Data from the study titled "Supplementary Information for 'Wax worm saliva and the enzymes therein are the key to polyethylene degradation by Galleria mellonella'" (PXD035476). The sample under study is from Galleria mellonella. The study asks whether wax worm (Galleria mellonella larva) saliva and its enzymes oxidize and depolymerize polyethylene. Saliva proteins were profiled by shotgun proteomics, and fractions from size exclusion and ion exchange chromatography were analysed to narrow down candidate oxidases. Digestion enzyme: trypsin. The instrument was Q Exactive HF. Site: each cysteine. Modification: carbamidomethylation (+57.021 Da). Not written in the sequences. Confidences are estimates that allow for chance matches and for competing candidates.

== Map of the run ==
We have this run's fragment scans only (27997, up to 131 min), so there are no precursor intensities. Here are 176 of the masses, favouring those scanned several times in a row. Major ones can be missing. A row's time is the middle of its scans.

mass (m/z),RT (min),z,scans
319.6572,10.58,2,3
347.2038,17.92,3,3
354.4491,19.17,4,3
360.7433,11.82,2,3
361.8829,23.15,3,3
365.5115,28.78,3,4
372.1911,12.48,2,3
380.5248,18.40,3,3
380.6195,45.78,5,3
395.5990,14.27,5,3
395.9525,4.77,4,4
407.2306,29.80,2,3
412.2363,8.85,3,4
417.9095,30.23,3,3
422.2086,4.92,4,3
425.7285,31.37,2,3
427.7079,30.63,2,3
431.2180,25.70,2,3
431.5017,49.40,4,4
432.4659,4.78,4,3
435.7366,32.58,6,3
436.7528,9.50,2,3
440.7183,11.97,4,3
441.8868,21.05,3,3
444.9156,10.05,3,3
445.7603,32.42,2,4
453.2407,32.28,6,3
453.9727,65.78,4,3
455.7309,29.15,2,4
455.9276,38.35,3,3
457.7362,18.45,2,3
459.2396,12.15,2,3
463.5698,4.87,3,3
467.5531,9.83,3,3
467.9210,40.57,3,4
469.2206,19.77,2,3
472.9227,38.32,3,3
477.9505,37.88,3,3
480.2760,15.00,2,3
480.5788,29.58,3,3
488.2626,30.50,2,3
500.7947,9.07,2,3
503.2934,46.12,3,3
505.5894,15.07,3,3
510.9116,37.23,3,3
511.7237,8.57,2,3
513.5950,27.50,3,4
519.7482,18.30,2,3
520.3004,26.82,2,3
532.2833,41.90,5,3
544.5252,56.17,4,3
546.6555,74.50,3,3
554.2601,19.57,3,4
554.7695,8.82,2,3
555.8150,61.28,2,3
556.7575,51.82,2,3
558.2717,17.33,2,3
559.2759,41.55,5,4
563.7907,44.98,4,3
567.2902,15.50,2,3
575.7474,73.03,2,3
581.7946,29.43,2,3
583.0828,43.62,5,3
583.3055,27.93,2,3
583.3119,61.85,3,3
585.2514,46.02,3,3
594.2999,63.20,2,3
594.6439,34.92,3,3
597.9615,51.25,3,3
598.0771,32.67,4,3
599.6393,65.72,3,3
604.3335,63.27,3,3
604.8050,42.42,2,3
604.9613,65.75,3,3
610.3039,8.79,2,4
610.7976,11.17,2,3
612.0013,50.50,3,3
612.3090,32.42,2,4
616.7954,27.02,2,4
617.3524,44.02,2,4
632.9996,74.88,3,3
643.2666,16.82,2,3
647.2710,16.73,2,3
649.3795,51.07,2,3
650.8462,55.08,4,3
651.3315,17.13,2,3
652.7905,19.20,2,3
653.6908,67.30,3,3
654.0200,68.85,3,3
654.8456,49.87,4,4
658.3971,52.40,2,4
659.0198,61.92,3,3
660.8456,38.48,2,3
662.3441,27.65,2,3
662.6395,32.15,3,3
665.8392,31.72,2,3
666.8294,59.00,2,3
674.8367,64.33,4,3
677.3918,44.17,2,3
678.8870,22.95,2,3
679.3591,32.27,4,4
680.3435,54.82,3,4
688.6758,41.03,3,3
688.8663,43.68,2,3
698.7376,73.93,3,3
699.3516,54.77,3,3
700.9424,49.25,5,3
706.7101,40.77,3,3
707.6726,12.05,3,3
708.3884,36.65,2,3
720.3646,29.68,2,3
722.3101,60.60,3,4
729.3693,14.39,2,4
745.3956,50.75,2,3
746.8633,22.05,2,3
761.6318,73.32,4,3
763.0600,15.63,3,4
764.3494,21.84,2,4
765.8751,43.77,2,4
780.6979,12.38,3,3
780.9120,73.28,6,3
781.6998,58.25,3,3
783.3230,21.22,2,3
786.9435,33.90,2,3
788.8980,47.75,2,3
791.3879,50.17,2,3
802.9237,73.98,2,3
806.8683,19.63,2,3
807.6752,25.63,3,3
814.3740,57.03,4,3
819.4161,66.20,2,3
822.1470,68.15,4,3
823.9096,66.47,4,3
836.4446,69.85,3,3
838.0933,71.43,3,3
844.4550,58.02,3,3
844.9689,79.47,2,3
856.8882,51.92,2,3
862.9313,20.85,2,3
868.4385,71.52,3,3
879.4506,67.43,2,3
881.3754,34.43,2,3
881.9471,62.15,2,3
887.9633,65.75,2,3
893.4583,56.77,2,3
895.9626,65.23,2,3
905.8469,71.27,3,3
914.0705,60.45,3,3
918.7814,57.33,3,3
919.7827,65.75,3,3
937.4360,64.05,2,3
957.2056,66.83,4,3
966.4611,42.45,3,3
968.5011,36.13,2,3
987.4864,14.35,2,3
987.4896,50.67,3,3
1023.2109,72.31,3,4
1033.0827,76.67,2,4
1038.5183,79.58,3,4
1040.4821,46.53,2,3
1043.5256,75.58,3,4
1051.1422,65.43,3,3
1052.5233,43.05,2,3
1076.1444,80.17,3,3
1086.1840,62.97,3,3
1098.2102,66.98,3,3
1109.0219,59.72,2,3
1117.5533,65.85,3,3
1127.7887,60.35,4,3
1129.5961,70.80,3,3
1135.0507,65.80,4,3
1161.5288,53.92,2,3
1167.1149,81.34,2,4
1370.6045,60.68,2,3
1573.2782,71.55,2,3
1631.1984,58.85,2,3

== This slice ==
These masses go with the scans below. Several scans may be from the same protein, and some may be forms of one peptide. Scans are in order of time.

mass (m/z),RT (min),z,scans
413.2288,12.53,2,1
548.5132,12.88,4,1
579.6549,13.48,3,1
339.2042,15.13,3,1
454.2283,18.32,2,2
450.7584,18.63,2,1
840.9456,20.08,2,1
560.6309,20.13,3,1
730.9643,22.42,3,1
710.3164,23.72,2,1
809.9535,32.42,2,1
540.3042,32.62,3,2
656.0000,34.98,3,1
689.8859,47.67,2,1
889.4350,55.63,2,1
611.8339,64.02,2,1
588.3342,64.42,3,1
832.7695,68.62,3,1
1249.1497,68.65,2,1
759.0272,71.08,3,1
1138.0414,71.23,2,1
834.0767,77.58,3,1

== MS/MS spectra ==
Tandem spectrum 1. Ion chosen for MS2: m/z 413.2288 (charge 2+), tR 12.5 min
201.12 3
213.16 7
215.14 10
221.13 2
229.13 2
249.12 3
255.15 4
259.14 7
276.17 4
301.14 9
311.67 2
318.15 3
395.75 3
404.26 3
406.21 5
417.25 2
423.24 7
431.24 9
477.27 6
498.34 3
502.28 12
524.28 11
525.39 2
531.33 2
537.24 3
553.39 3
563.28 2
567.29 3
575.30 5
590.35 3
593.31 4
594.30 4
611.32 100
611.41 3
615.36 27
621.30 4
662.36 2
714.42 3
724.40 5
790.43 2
Annotation:
276.17  y2 +TR
423.24  y3 +F
524.28  y4 +T
611.32  y5 +S
724.40  y6 +L
215.14  b2 +TL
259.14  y2-NH3
406.21  y3-NH3
593.31  y5-H2O
201.12  int LS
221.13  int TF-CO
249.12  int TF
Sequences that fit:
1. TLSTFTR (very high)
From: Modular serine protease-like (LOC113510109, A0A6J1WFH8)

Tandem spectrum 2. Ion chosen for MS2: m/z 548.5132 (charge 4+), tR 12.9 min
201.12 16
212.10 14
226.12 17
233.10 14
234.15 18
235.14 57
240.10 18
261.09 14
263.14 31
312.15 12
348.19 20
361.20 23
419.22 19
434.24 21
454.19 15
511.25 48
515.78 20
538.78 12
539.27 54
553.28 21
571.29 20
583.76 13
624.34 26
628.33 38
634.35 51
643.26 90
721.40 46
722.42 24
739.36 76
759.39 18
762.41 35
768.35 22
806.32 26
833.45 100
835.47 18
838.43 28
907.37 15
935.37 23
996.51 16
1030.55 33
Annotation:
759.39  y6
1030.55  y9 +GTI
515.78  y9++
628.33  y11++ +PQ
419.22  y11+++
643.26  b5
806.32  b6 +Y
935.37  b7 +E
571.29  y10-NH3++
907.37  a7
Sequences that fit:
1. RPCNDYEPQGTIARPQCK via the M+1 peak (high)
From: Modular serine protease-like (LOC113510109, A0A6J1WFH8)

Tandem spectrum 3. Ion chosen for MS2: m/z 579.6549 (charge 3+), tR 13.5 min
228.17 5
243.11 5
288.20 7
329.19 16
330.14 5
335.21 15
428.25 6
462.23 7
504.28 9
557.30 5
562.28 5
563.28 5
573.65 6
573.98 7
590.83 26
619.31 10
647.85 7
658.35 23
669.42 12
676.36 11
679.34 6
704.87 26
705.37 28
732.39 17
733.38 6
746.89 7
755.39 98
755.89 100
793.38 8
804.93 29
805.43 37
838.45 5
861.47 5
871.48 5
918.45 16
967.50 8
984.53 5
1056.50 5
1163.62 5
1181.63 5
Annotation:
329.19  y3 +PGR
669.42  y6 +ALR
335.21  y6++
428.25  y8++ +AD
984.53  y9 +E
590.83  y11++ +PV
647.85  y12++ +N
676.36  y13++ +G
755.39  y15++ +TG
804.93  y16++ +V
228.17  b2 +KV
557.30  b6
704.87  b14++
838.45  y8-NH3
967.50  y9-NH3
1163.62  y11-NH3
746.89  y15-NH3++
573.65  parent-H2O+++
573.98  parent-NH3+++
330.14  int TGGN
705.37  b14++ 13C
755.89  y15++ 13C
805.43  y16++ 13C
Sequences that fit:
1. KVTGGNPVEADALRPGR (very high)
From: Fructose-1,6-bisphosphatase isozyme 2 (LOC113510666, A0A6J1W9W1)

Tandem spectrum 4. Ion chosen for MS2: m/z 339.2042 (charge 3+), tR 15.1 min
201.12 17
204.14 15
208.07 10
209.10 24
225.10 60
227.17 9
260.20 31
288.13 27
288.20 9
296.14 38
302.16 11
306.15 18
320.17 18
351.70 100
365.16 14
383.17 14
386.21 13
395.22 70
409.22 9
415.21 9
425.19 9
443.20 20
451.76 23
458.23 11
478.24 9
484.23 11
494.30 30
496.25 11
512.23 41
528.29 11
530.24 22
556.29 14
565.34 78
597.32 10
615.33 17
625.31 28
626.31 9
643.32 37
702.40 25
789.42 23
Annotation:
260.20  y2 +IK
204.14  y3++ +F
494.30  y4 +S
565.34  y5 +A
702.40  y6 +H
351.70  y6++
395.22  y7++ +S
451.76  y8++ +L
227.17  b2 +IL
386.21  y7-H2O++
201.12  int LS
209.10  int HA
225.10  int SH
288.13  int ASF-H2O
296.14  int SHA
306.15  int ASF
383.17  int SHAS
409.22  int LSHA
443.20  int HASF
Sequences that fit:
1. ILSHASFIK (very high)
From: Modular serine protease-like (LOC113510109, A0A6J1WFH8)

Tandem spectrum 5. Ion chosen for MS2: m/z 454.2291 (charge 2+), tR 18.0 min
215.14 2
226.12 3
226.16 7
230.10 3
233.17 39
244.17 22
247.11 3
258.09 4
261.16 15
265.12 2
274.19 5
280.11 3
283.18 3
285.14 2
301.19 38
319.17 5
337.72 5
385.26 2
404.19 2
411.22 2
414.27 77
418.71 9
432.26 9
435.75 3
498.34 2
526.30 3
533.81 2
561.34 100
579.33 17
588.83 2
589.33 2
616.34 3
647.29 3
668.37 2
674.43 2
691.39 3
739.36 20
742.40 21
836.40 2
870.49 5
Annotation:
319.17  y3 +GSR
432.26  y4 +L
579.33  y5 +F
739.36  y6 +C
836.40  y7 +P
418.71  y7++
Sequences that fit:
1. APCFLGSR (high)
From: Fructose-1,6-bisphosphatase isozyme 2 (LOC113510666, A0A6J1W9W1)

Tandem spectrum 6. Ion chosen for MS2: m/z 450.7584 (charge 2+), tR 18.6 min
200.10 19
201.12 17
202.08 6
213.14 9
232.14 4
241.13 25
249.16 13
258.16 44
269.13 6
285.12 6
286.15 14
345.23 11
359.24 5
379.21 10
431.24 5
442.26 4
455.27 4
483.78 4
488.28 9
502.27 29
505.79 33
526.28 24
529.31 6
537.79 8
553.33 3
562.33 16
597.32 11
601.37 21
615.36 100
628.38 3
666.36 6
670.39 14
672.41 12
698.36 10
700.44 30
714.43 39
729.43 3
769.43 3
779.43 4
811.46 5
Annotation:
431.24  y3 +QQR
502.27  y4 +A
615.36  y5 +L
714.43  y6 +V
286.15  b2 +WV
258.16  a2
Sequences that fit:
1. WVLAQQR (very high)
From: Fructose-1,6-bisphosphatase isozyme 2 (LOC113510666, A0A6J1W9W1)
Probably mixed in: SNTAFFGR [z=2] - b2 202.08, y2 232.14, y3 379.21, y4 526.28, y5 597.32, y6 698.36

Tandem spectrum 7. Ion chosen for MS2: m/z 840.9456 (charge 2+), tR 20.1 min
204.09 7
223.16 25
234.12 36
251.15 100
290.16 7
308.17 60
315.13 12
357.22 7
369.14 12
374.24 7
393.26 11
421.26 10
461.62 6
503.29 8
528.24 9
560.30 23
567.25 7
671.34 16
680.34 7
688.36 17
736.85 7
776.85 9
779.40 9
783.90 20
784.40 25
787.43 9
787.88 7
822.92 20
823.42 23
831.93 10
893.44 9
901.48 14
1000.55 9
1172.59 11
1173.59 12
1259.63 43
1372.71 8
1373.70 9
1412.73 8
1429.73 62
Annotation:
374.24  y3 +QVK
503.29  y4 +E
560.30  y5 +G
688.36  y6 +Q
787.43  y7 +V
901.48  y8 +N
1000.55  y9 +V
1172.59  y11 +GD
1259.63  y12 +S
1372.71  y13 +I
1429.73  y14 +G
783.90  y15++ +H
251.15  b2 +LH
308.17  b3 +G
421.26  b4 +I
680.34  b7 +SGD
779.40  b8 +V
893.44  b9 +N
357.22  y3-NH3
671.34  y6-NH3
290.16  b3-H2O
223.16  a2
393.26  a4
831.93  parent-NH3++
315.13  int QGE
784.40  y15++ 13C
1173.59  y11 13C
Sequences that fit:
1. LHGISGDVNVQGEQVK via the M+1 peak (very high)
From: Fructose-1,6-bisphosphatase isozyme 2 (LOC113510666, A0A6J1W9W1)

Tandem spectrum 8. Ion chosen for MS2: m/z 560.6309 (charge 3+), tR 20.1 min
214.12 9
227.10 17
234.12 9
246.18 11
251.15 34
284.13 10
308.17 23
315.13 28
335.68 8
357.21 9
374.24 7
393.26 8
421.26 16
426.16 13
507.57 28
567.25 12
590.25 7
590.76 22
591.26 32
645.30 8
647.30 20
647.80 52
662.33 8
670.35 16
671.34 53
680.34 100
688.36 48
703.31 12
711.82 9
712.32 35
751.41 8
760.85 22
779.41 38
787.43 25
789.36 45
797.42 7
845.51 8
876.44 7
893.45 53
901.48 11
Annotation:
246.18  y2 +VK
374.24  y3 +Q
688.36  y6 +QGE
787.43  y7 +V
901.48  y8 +N
251.15  b2 +LH
308.17  b3 +G
421.26  b4 +I
680.34  b7 +SGD
779.41  b8 +V
893.45  b9 +N
357.21  y3-NH3
670.35  y6-H2O
671.34  y6-NH3
335.68  y6-H2O++
662.33  b7-H2O
393.26  a4
751.41  a8
214.12  int VN
315.13  int QGE
Sequences that fit:
1. LHGISGDVNVQGEQVK (very high)
From: Fructose-1,6-bisphosphatase isozyme 2 (LOC113510666, A0A6J1W9W1)

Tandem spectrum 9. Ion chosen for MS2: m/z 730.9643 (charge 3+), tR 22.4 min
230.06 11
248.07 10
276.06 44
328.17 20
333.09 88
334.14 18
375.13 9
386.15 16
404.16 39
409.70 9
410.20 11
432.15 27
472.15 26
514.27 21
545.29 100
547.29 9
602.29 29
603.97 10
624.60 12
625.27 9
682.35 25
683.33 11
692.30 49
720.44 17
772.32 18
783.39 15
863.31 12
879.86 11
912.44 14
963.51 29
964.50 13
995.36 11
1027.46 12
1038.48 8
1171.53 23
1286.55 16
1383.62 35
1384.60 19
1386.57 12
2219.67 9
Annotation:
545.29  y4
682.35  y5 +H
783.39  y6 +T
912.44  y7 +E
1027.46  y8 +D
1171.53  y10 +GS
1286.55  y11 +D
1383.62  y12 +P
692.30  y12++
772.32  y13++ +C
276.06  b2 +CD
333.09  b3 +G
432.15  b4 +V
248.07  a2
404.16  a4
Sequences that fit:
1. CDGVVDCPDGSDETHPLCR via the M+2 peak (very high)
From: Modular serine protease-like (LOC113510109, A0A6J1WFH8)

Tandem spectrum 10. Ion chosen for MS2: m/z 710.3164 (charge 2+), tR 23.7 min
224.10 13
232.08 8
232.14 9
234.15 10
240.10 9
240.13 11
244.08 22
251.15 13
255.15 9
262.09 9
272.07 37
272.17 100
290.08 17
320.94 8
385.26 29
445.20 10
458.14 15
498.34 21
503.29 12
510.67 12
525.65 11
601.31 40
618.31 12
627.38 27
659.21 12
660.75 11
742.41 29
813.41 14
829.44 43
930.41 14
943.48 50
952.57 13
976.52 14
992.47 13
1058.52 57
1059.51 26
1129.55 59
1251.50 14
Annotation:
272.17  y2 +PR
385.26  y3 +L
498.34  y4 +L
627.38  y5 +E
742.41  y6 +D
829.44  y7 +S
943.48  y8 +N
1058.52  y9 +D
1129.55  y10 +A
290.08  b2 +EC
255.15  y2-NH3
272.07  b2-H2O
458.14  b4-H2O
659.21  b6-H2O
262.09  a2
232.08  int CA
Sequences that fit:
1. ECADNSDELLPR via the M+1 peak (very high)
From: Modular serine protease-like (LOC113510109, A0A6J1WFH8)

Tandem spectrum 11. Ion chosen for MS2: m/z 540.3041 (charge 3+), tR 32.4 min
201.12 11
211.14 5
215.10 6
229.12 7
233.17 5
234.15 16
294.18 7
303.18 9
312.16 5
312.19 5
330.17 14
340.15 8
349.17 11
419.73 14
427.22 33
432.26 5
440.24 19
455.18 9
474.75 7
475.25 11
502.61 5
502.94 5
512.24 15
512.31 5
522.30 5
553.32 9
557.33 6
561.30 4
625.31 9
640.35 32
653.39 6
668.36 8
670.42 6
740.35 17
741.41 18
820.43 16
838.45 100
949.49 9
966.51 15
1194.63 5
Annotation:
303.18  y2 +QR
440.24  y3 +H
553.32  y4 +I
640.35  y5 +S
741.41  y6 +T
838.45  y7 +P
419.73  y7++
966.51  y8 +Q
1194.63  y10 +DI
502.61  y13+++ +PTL
211.14  b2 +IP
312.19  b3 +T
653.39  b6 +LDI
949.49  y8-NH3
474.75  y8-H2O++
475.25  y8-NH3++
294.18  b3-H2O
522.30  b5-H2O
201.12  int SI
229.12  int LD
312.16  int TLD-H2O
330.17  int TLD
427.22  int PTLD
668.36  int PTLDIQ
502.94  y13+++ 13C
Sequences that fit:
1. IPTLDIQPTSIHQR (very high)
From: Fructose-1,6-bisphosphatase isozyme 2 (LOC113510666, A0A6J1W9W1)

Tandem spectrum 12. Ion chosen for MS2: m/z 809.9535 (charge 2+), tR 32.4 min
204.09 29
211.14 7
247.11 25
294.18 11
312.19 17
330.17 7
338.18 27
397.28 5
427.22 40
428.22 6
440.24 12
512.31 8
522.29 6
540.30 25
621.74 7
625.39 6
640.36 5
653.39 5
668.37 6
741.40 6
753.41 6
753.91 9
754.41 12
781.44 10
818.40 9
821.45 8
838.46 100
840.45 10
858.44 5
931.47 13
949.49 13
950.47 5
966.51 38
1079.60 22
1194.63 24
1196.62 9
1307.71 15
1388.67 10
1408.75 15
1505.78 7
Same neutral mass as scan 11, in a different charge state and at about the same time. Recurring here: that scan's b3, b6, y3, y5, y6, y7, y8 and y10.
Annotation:
440.24  y3 +HQR
640.36  y5 +SI
741.40  y6 +T
838.46  y7 +P
966.51  y8 +Q
1079.60  y9 +I
1194.63  y10 +D
1307.71  y11 +L
1408.75  y12 +T
753.41  y13++ +P
211.14  b2 +IP
312.19  b3 +T
540.30  b5 +LD
653.39  b6 +I
781.44  b7 +Q
949.49  y8-NH3
294.18  b3-H2O
522.29  b5-H2O
512.31  a5
625.39  a6
330.17  int TLD
338.18  int SIH
427.22  int PTLD
668.37  int PTLDIQ
753.91  y13++ 13C
754.41  y13++ 13C2
Sequences that fit:
1. IPTLDIQPTSIHQR (very high)
From: Fructose-1,6-bisphosphatase isozyme 2 (LOC113510666, A0A6J1W9W1)

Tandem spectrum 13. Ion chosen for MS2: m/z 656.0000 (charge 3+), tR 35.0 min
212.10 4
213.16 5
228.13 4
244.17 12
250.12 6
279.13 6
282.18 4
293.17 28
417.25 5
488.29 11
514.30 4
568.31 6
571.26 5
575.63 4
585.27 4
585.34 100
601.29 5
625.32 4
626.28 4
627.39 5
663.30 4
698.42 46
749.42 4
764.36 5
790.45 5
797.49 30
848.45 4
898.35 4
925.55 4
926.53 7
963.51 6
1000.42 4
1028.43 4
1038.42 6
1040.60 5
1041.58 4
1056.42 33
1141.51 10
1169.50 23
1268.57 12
Annotation:
417.25  y3 +LER
488.29  y4 +A
585.34  y5 +P
293.17  y5++
698.42  y6 +L
797.49  y7 +V
626.28  b6
1056.42  b12
1169.50  b13 +L
1268.57  b14 +V
568.31  y5-NH3
212.10  b3-H2O
1038.42  b12-H2O
1141.51  a13
213.16  int LV
228.13  int GGL
282.18  int LPA
Sequences that fit:
1. GTAVCHGDSGGGLVLPALER (high)
From: Modular serine protease-like (LOC113510109, A0A6J1WFH8)

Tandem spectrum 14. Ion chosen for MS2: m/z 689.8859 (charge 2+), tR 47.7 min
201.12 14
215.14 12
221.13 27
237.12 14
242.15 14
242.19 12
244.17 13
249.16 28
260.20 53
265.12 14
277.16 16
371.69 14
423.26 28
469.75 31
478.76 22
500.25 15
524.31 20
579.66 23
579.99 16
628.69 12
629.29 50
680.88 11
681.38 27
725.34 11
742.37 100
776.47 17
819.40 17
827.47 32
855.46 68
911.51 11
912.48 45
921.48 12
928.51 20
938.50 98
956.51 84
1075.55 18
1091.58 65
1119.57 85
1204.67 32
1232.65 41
Annotation:
260.20  y2 +LK
423.26  y3 +Y
524.31  y4 +T
500.25  b4
629.29  b5 +E
742.37  b6 +L
371.69  b6++
855.46  b7 +L
956.51  b8 +T
478.76  b8++
1119.57  b9 +Y
1232.65  b10 +L
242.19  y2-H2O
725.34  b6-NH3
938.50  b8-H2O
469.75  b8-H2O++
827.47  a7
1091.58  a9
680.88  parent-H2O++
215.14  int LT
237.12  int TY-CO
249.16  int YL-CO
265.12  int TY
277.16  int YL
Sequences that fit:
1. RDVEELLTYLK (very high)
From: Fructose-1,6-bisphosphatase isozyme 2 (LOC113510666, A0A6J1W9W1)

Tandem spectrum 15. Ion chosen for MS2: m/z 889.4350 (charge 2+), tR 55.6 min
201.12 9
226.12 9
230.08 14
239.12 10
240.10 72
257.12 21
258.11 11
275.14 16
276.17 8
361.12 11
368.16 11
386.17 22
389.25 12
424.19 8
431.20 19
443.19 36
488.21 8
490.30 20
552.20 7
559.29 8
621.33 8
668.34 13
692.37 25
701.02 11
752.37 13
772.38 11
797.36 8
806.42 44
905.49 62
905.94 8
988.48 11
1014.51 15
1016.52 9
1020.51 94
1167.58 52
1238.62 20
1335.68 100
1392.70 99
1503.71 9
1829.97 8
Annotation:
276.17  y2 +TR
389.25  y3 +L
490.30  y4 +T
621.33  y5 +M
692.37  y6 +A
806.42  y7 +N
905.49  y8 +V
1020.51  y9 +D
1167.58  y10 +F
1238.62  y11 +A
1335.68  y12 +P
668.34  y12++
1392.70  y13 +G
258.11  b2 +(+42.01)-SQ
386.17  b3 +Q
443.19  b4 +G
752.37  y14-NH3++
240.10  b2-H2O
368.16  b3-H2O
226.12  int GPA
257.12  int QQ
431.20  int PAFD
Sequences that fit:
1. (+42.01)-SQQGPAFDVNAMTLTR (very high)
From: Fructose-1,6-bisphosphatase isozyme 2 (LOC113510666, A0A6J1W9W1)

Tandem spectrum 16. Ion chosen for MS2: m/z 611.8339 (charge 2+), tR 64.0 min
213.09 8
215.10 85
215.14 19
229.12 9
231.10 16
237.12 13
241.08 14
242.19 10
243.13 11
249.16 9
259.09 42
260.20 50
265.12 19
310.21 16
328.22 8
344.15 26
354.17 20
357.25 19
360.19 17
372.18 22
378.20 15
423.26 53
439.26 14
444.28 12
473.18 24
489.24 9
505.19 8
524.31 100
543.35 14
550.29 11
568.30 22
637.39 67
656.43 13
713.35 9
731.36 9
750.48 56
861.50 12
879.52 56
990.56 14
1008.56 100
Compared with scan 14, this peptide measures about 156.10 Da lighter. Recurring here: scan 14's y2, y3 and y4. Shifted by that mass: that scan's b4 to 344.15 (b3 here), b5 to 473.18 (b4 here).
Annotation:
260.20  y2 +LK
423.26  y3 +Y
524.31  y4 +T
637.39  y5 +L
750.48  y6 +L
879.52  y7 +E
1008.56  y8 +E
215.10  b2 +DV
344.15  b3 +E
473.18  b4 +E
242.19  y2-H2O
861.50  y7-H2O
990.56  y8-H2O
215.14  int LT
229.12  int VE
231.10  int EE-CO
237.12  int TY-CO
241.08  int EE-H2O
243.13  int EL
259.09  int EE
265.12  int TY
310.21  int LLT-H2O
328.22  int LLT
354.17  int EEL-H2O
360.19  int LTY-H2O
372.18  int EEL
378.20  int LTY
Sequences that fit:
1. DVEELLTYLK (very high)
From: Fructose-1,6-bisphosphatase isozyme 2 (LOC113510666, A0A6J1W9W1)

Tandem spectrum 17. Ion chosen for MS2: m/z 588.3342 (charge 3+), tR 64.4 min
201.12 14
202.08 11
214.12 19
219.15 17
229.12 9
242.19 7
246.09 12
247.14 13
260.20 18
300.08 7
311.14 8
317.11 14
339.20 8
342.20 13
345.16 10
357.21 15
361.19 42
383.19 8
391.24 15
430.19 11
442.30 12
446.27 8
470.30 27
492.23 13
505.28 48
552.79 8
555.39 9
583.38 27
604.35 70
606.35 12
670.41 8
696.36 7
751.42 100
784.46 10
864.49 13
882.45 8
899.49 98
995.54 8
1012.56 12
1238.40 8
Annotation:
260.20  y2 +LK
391.24  y3 +M
505.28  y4 +N
604.35  y5 +V
751.42  y6 +F
864.49  y7 +L
242.19  b2 +KL
357.21  b3 +D
470.30  b4 +I
583.38  b5 +L
670.41  b6 +S
784.46  b7 +N
899.49  b8 +D
1012.56  b9 +L
339.20  b3-H2O
882.45  b8-NH3
995.54  b9-NH3
442.30  a4
555.39  a5
201.12  int LS
202.08  int SN
214.12  int VN
219.15  int FV-CO
229.12  int LD
246.09  int NM
247.14  int FV
317.11  int SND
342.20  int LDI
345.16  int VNM
361.19  int FVN
430.19  int LSND
492.23  int FVNM
Sequences that fit:
1. KLDILSNDLFVNMLK (very high)
From: Fructose-1,6-bisphosphatase isozyme 2 (LOC113510666, A0A6J1W9W1)

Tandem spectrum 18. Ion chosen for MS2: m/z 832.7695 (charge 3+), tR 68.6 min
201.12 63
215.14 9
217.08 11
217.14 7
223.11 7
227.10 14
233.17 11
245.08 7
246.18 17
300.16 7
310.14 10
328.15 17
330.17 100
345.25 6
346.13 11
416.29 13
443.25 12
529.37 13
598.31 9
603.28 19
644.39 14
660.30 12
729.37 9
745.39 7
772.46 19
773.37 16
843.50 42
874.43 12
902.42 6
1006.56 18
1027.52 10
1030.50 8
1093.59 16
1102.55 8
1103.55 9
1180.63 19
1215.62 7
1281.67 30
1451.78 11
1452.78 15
Annotation:
246.18  y2 +VK
345.25  y3 +V
416.29  y4 +A
529.37  y5 +I
644.39  y6 +D
772.46  y7 +Q
843.50  y8 +A
1006.56  y9 +Y
1093.59  y10 +S
1180.63  y11 +S
1281.67  y12 +T
1451.78  y14 +GI
1027.52  y19++
201.12  b2 +SI
330.17  b3 +E
443.25  b4 +I
1102.55  b10
1215.62  b11 +I
215.14  int IT
227.10  int PE
300.16  int DIA
310.14  int PET-H2O
328.15  int PET
603.28  int PETFQ
660.30  int PETFQG
1103.55  b10 13C
1452.78  y14 13C
Sequences that fit:
1. SIEIPETFQGITSSYAQDIAVVK (very high)
From: Modular serine protease-like (LOC113510109, A0A6J1WFH8)

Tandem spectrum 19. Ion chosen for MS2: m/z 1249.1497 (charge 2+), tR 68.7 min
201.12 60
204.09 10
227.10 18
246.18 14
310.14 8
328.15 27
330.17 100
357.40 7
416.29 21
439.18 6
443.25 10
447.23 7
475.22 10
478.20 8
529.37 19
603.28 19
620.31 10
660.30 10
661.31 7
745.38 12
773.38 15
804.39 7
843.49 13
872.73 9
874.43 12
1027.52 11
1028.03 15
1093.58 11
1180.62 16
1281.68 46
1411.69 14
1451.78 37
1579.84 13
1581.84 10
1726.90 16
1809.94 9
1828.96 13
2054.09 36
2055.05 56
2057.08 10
Annotation:
246.18  y2 +VK
416.29  y4 +AV
529.37  y5 +I
843.49  y8 +AQD
1093.58  y10 +SY
1180.62  y11 +S
1281.68  y12 +T
1451.78  y14 +GI
1579.84  y15 +Q
1726.90  y16 +F
1027.52  y19++ +PET
201.12  b2 +SI
330.17  b3 +E
443.25  b4 +I
1809.94  y17-H2O
227.10  int PE
310.14  int PET-H2O
328.15  int PET
439.18  int TSSY
475.22  int PETF
603.28  int PETFQ
660.30  int PETFQG
Sequences that fit:
1. SIEIPETFQGITSSYAQDIAVVK via the M+1 peak (very high)
From: Modular serine protease-like (LOC113510109, A0A6J1WFH8)

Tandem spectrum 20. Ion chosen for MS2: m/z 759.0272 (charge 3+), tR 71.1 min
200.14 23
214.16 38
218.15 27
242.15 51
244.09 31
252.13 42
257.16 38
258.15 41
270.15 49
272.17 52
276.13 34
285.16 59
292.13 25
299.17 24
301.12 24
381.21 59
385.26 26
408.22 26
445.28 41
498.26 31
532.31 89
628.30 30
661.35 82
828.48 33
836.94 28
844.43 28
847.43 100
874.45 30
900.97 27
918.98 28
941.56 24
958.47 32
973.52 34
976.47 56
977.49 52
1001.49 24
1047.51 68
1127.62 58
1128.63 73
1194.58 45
Annotation:
445.28  y4
532.31  y5 +S
661.35  y6 +E
847.43  y7 +W
976.47  y8 +E
1047.51  y9 +A
1194.58  y10 +F
285.16  b3 +GNI
258.15  y2-NH3
257.16  a3
299.17  int GLQ
301.12  int NEG
Sequences that fit:
1. GNIFSVNEGYFAEWESGLQK (high)
From: Fructose-1,6-bisphosphatase isozyme 2 (LOC113510666, A0A6J1W9W1)

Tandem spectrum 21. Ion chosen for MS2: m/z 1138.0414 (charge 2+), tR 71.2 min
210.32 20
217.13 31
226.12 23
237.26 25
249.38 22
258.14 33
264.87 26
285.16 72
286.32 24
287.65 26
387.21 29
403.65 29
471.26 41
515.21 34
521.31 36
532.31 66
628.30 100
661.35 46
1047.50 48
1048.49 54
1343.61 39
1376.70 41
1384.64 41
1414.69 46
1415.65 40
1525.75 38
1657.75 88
The same neutral mass as scan 20, in a different charge state and at about the same time. Shared peaks include scan 20's b3, y5, y6 and y9.
Annotation:
532.31  y5
661.35  y6 +E
1047.50  y9 +AEW
1414.69  y12 +GYF
1657.75  y14 +NE
285.16  b3 +GNI
258.14  y2-NH3
Sequences that fit:
1. GNIFSVNEGYFAEWESGLQK (high)
From: Fructose-1,6-bisphosphatase isozyme 2 (LOC113510666, A0A6J1W9W1)

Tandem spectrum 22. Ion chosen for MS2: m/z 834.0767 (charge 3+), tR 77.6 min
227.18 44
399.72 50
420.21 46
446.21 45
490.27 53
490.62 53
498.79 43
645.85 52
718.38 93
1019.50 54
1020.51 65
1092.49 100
Annotation:
420.21  y4
718.38  y8
1019.50  y11 +TEA
227.18  b2 +LL
1092.49  b9
1020.51  y11 13C
Sequences that fit:
1. LLYECNPMAYIITEAGGLATN(+0.98)GK (low)
From: Fructose-1,6-bisphosphatase isozyme 2 (LOC113510666, A0A6J1W9W1), if the peptide is right

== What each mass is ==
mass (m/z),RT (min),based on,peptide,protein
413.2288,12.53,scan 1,TLSTFTR,Modular serine protease-like (A0A6J1WFH8)
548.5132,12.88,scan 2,RPCNDYEPQGTIARPQCK via the M+1 peak,Modular serine protease-like (A0A6J1WFH8)
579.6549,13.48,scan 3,KVTGGNPVEADALRPGR,"Fructose-1,6-bisphosphatase isozyme 2 (A0A6J1W9W1)"
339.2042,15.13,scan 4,ILSHASFIK,Modular serine protease-like (A0A6J1WFH8)
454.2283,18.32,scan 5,APCFLGSR,"Fructose-1,6-bisphosphatase isozyme 2 (A0A6J1W9W1)"
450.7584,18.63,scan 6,WVLAQQR,"Fructose-1,6-bisphosphatase isozyme 2 (A0A6J1W9W1)"
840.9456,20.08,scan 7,LHGISGDVNVQGEQVK via the M+1 peak,"Fructose-1,6-bisphosphatase isozyme 2 (A0A6J1W9W1)"
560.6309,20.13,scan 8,LHGISGDVNVQGEQVK,"Fructose-1,6-bisphosphatase isozyme 2 (A0A6J1W9W1)"
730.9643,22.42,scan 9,CDGVVDCPDGSDETHPLCR via the M+2 peak,Modular serine protease-like (A0A6J1WFH8)
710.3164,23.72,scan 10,ECADNSDELLPR via the M+1 peak,Modular serine protease-like (A0A6J1WFH8)
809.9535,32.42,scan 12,IPTLDIQPTSIHQR,"Fructose-1,6-bisphosphatase isozyme 2 (A0A6J1W9W1)"
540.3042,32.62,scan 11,IPTLDIQPTSIHQR,"Fructose-1,6-bisphosphatase isozyme 2 (A0A6J1W9W1)"
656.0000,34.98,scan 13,GTAVCHGDSGGGLVLPALER,Modular serine protease-like (A0A6J1WFH8)
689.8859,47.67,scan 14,RDVEELLTYLK,"Fructose-1,6-bisphosphatase isozyme 2 (A0A6J1W9W1)"
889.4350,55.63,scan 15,(+42.01)-SQQGPAFDVNAMTLTR,"Fructose-1,6-bisphosphatase isozyme 2 (A0A6J1W9W1)"
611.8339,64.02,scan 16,DVEELLTYLK,"Fructose-1,6-bisphosphatase isozyme 2 (A0A6J1W9W1)"
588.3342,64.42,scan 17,KLDILSNDLFVNMLK,"Fructose-1,6-bisphosphatase isozyme 2 (A0A6J1W9W1)"
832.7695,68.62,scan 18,SIEIPETFQGITSSYAQDIAVVK,Modular serine protease-like (A0A6J1WFH8)
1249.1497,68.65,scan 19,SIEIPETFQGITSSYAQDIAVVK via the M+1 peak,Modular serine protease-like (A0A6J1WFH8)
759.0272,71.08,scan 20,GNIFSVNEGYFAEWESGLQK,"Fructose-1,6-bisphosphatase isozyme 2 (A0A6J1W9W1)"
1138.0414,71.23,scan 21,GNIFSVNEGYFAEWESGLQK,"Fructose-1,6-bisphosphatase isozyme 2 (A0A6J1W9W1)"
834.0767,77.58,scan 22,LLYECNPMAYIITEAGGLATN(+0.98)GK (uncertain),"Fructose-1,6-bisphosphatase isozyme 2 (A0A6J1W9W1), if the peptide is right"

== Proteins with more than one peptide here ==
- Scans 1, 2, 4, 9, 10, 13, 18 and 19: 7 peptides of Modular serine protease-like (LOC113510109, A0A6J1WFH8). These scans cover residues 127-145, 173-184, 387-404, 531-553, 643-662 and 688-703 of its 706 residues.
- Scans 3, 5, 6, 7, 8, 11, 12, 14, 15, 16, 17, 20 and 21: 10 peptides of Fructose-1,6-bisphosphatase isozyme 2 (LOC113510666, A0A6J1W9W1). These scans cover residues 2-24, 59-89, 144-160, 211-230 and 304-336 of its 336 residues. Scan 22 may belong here too.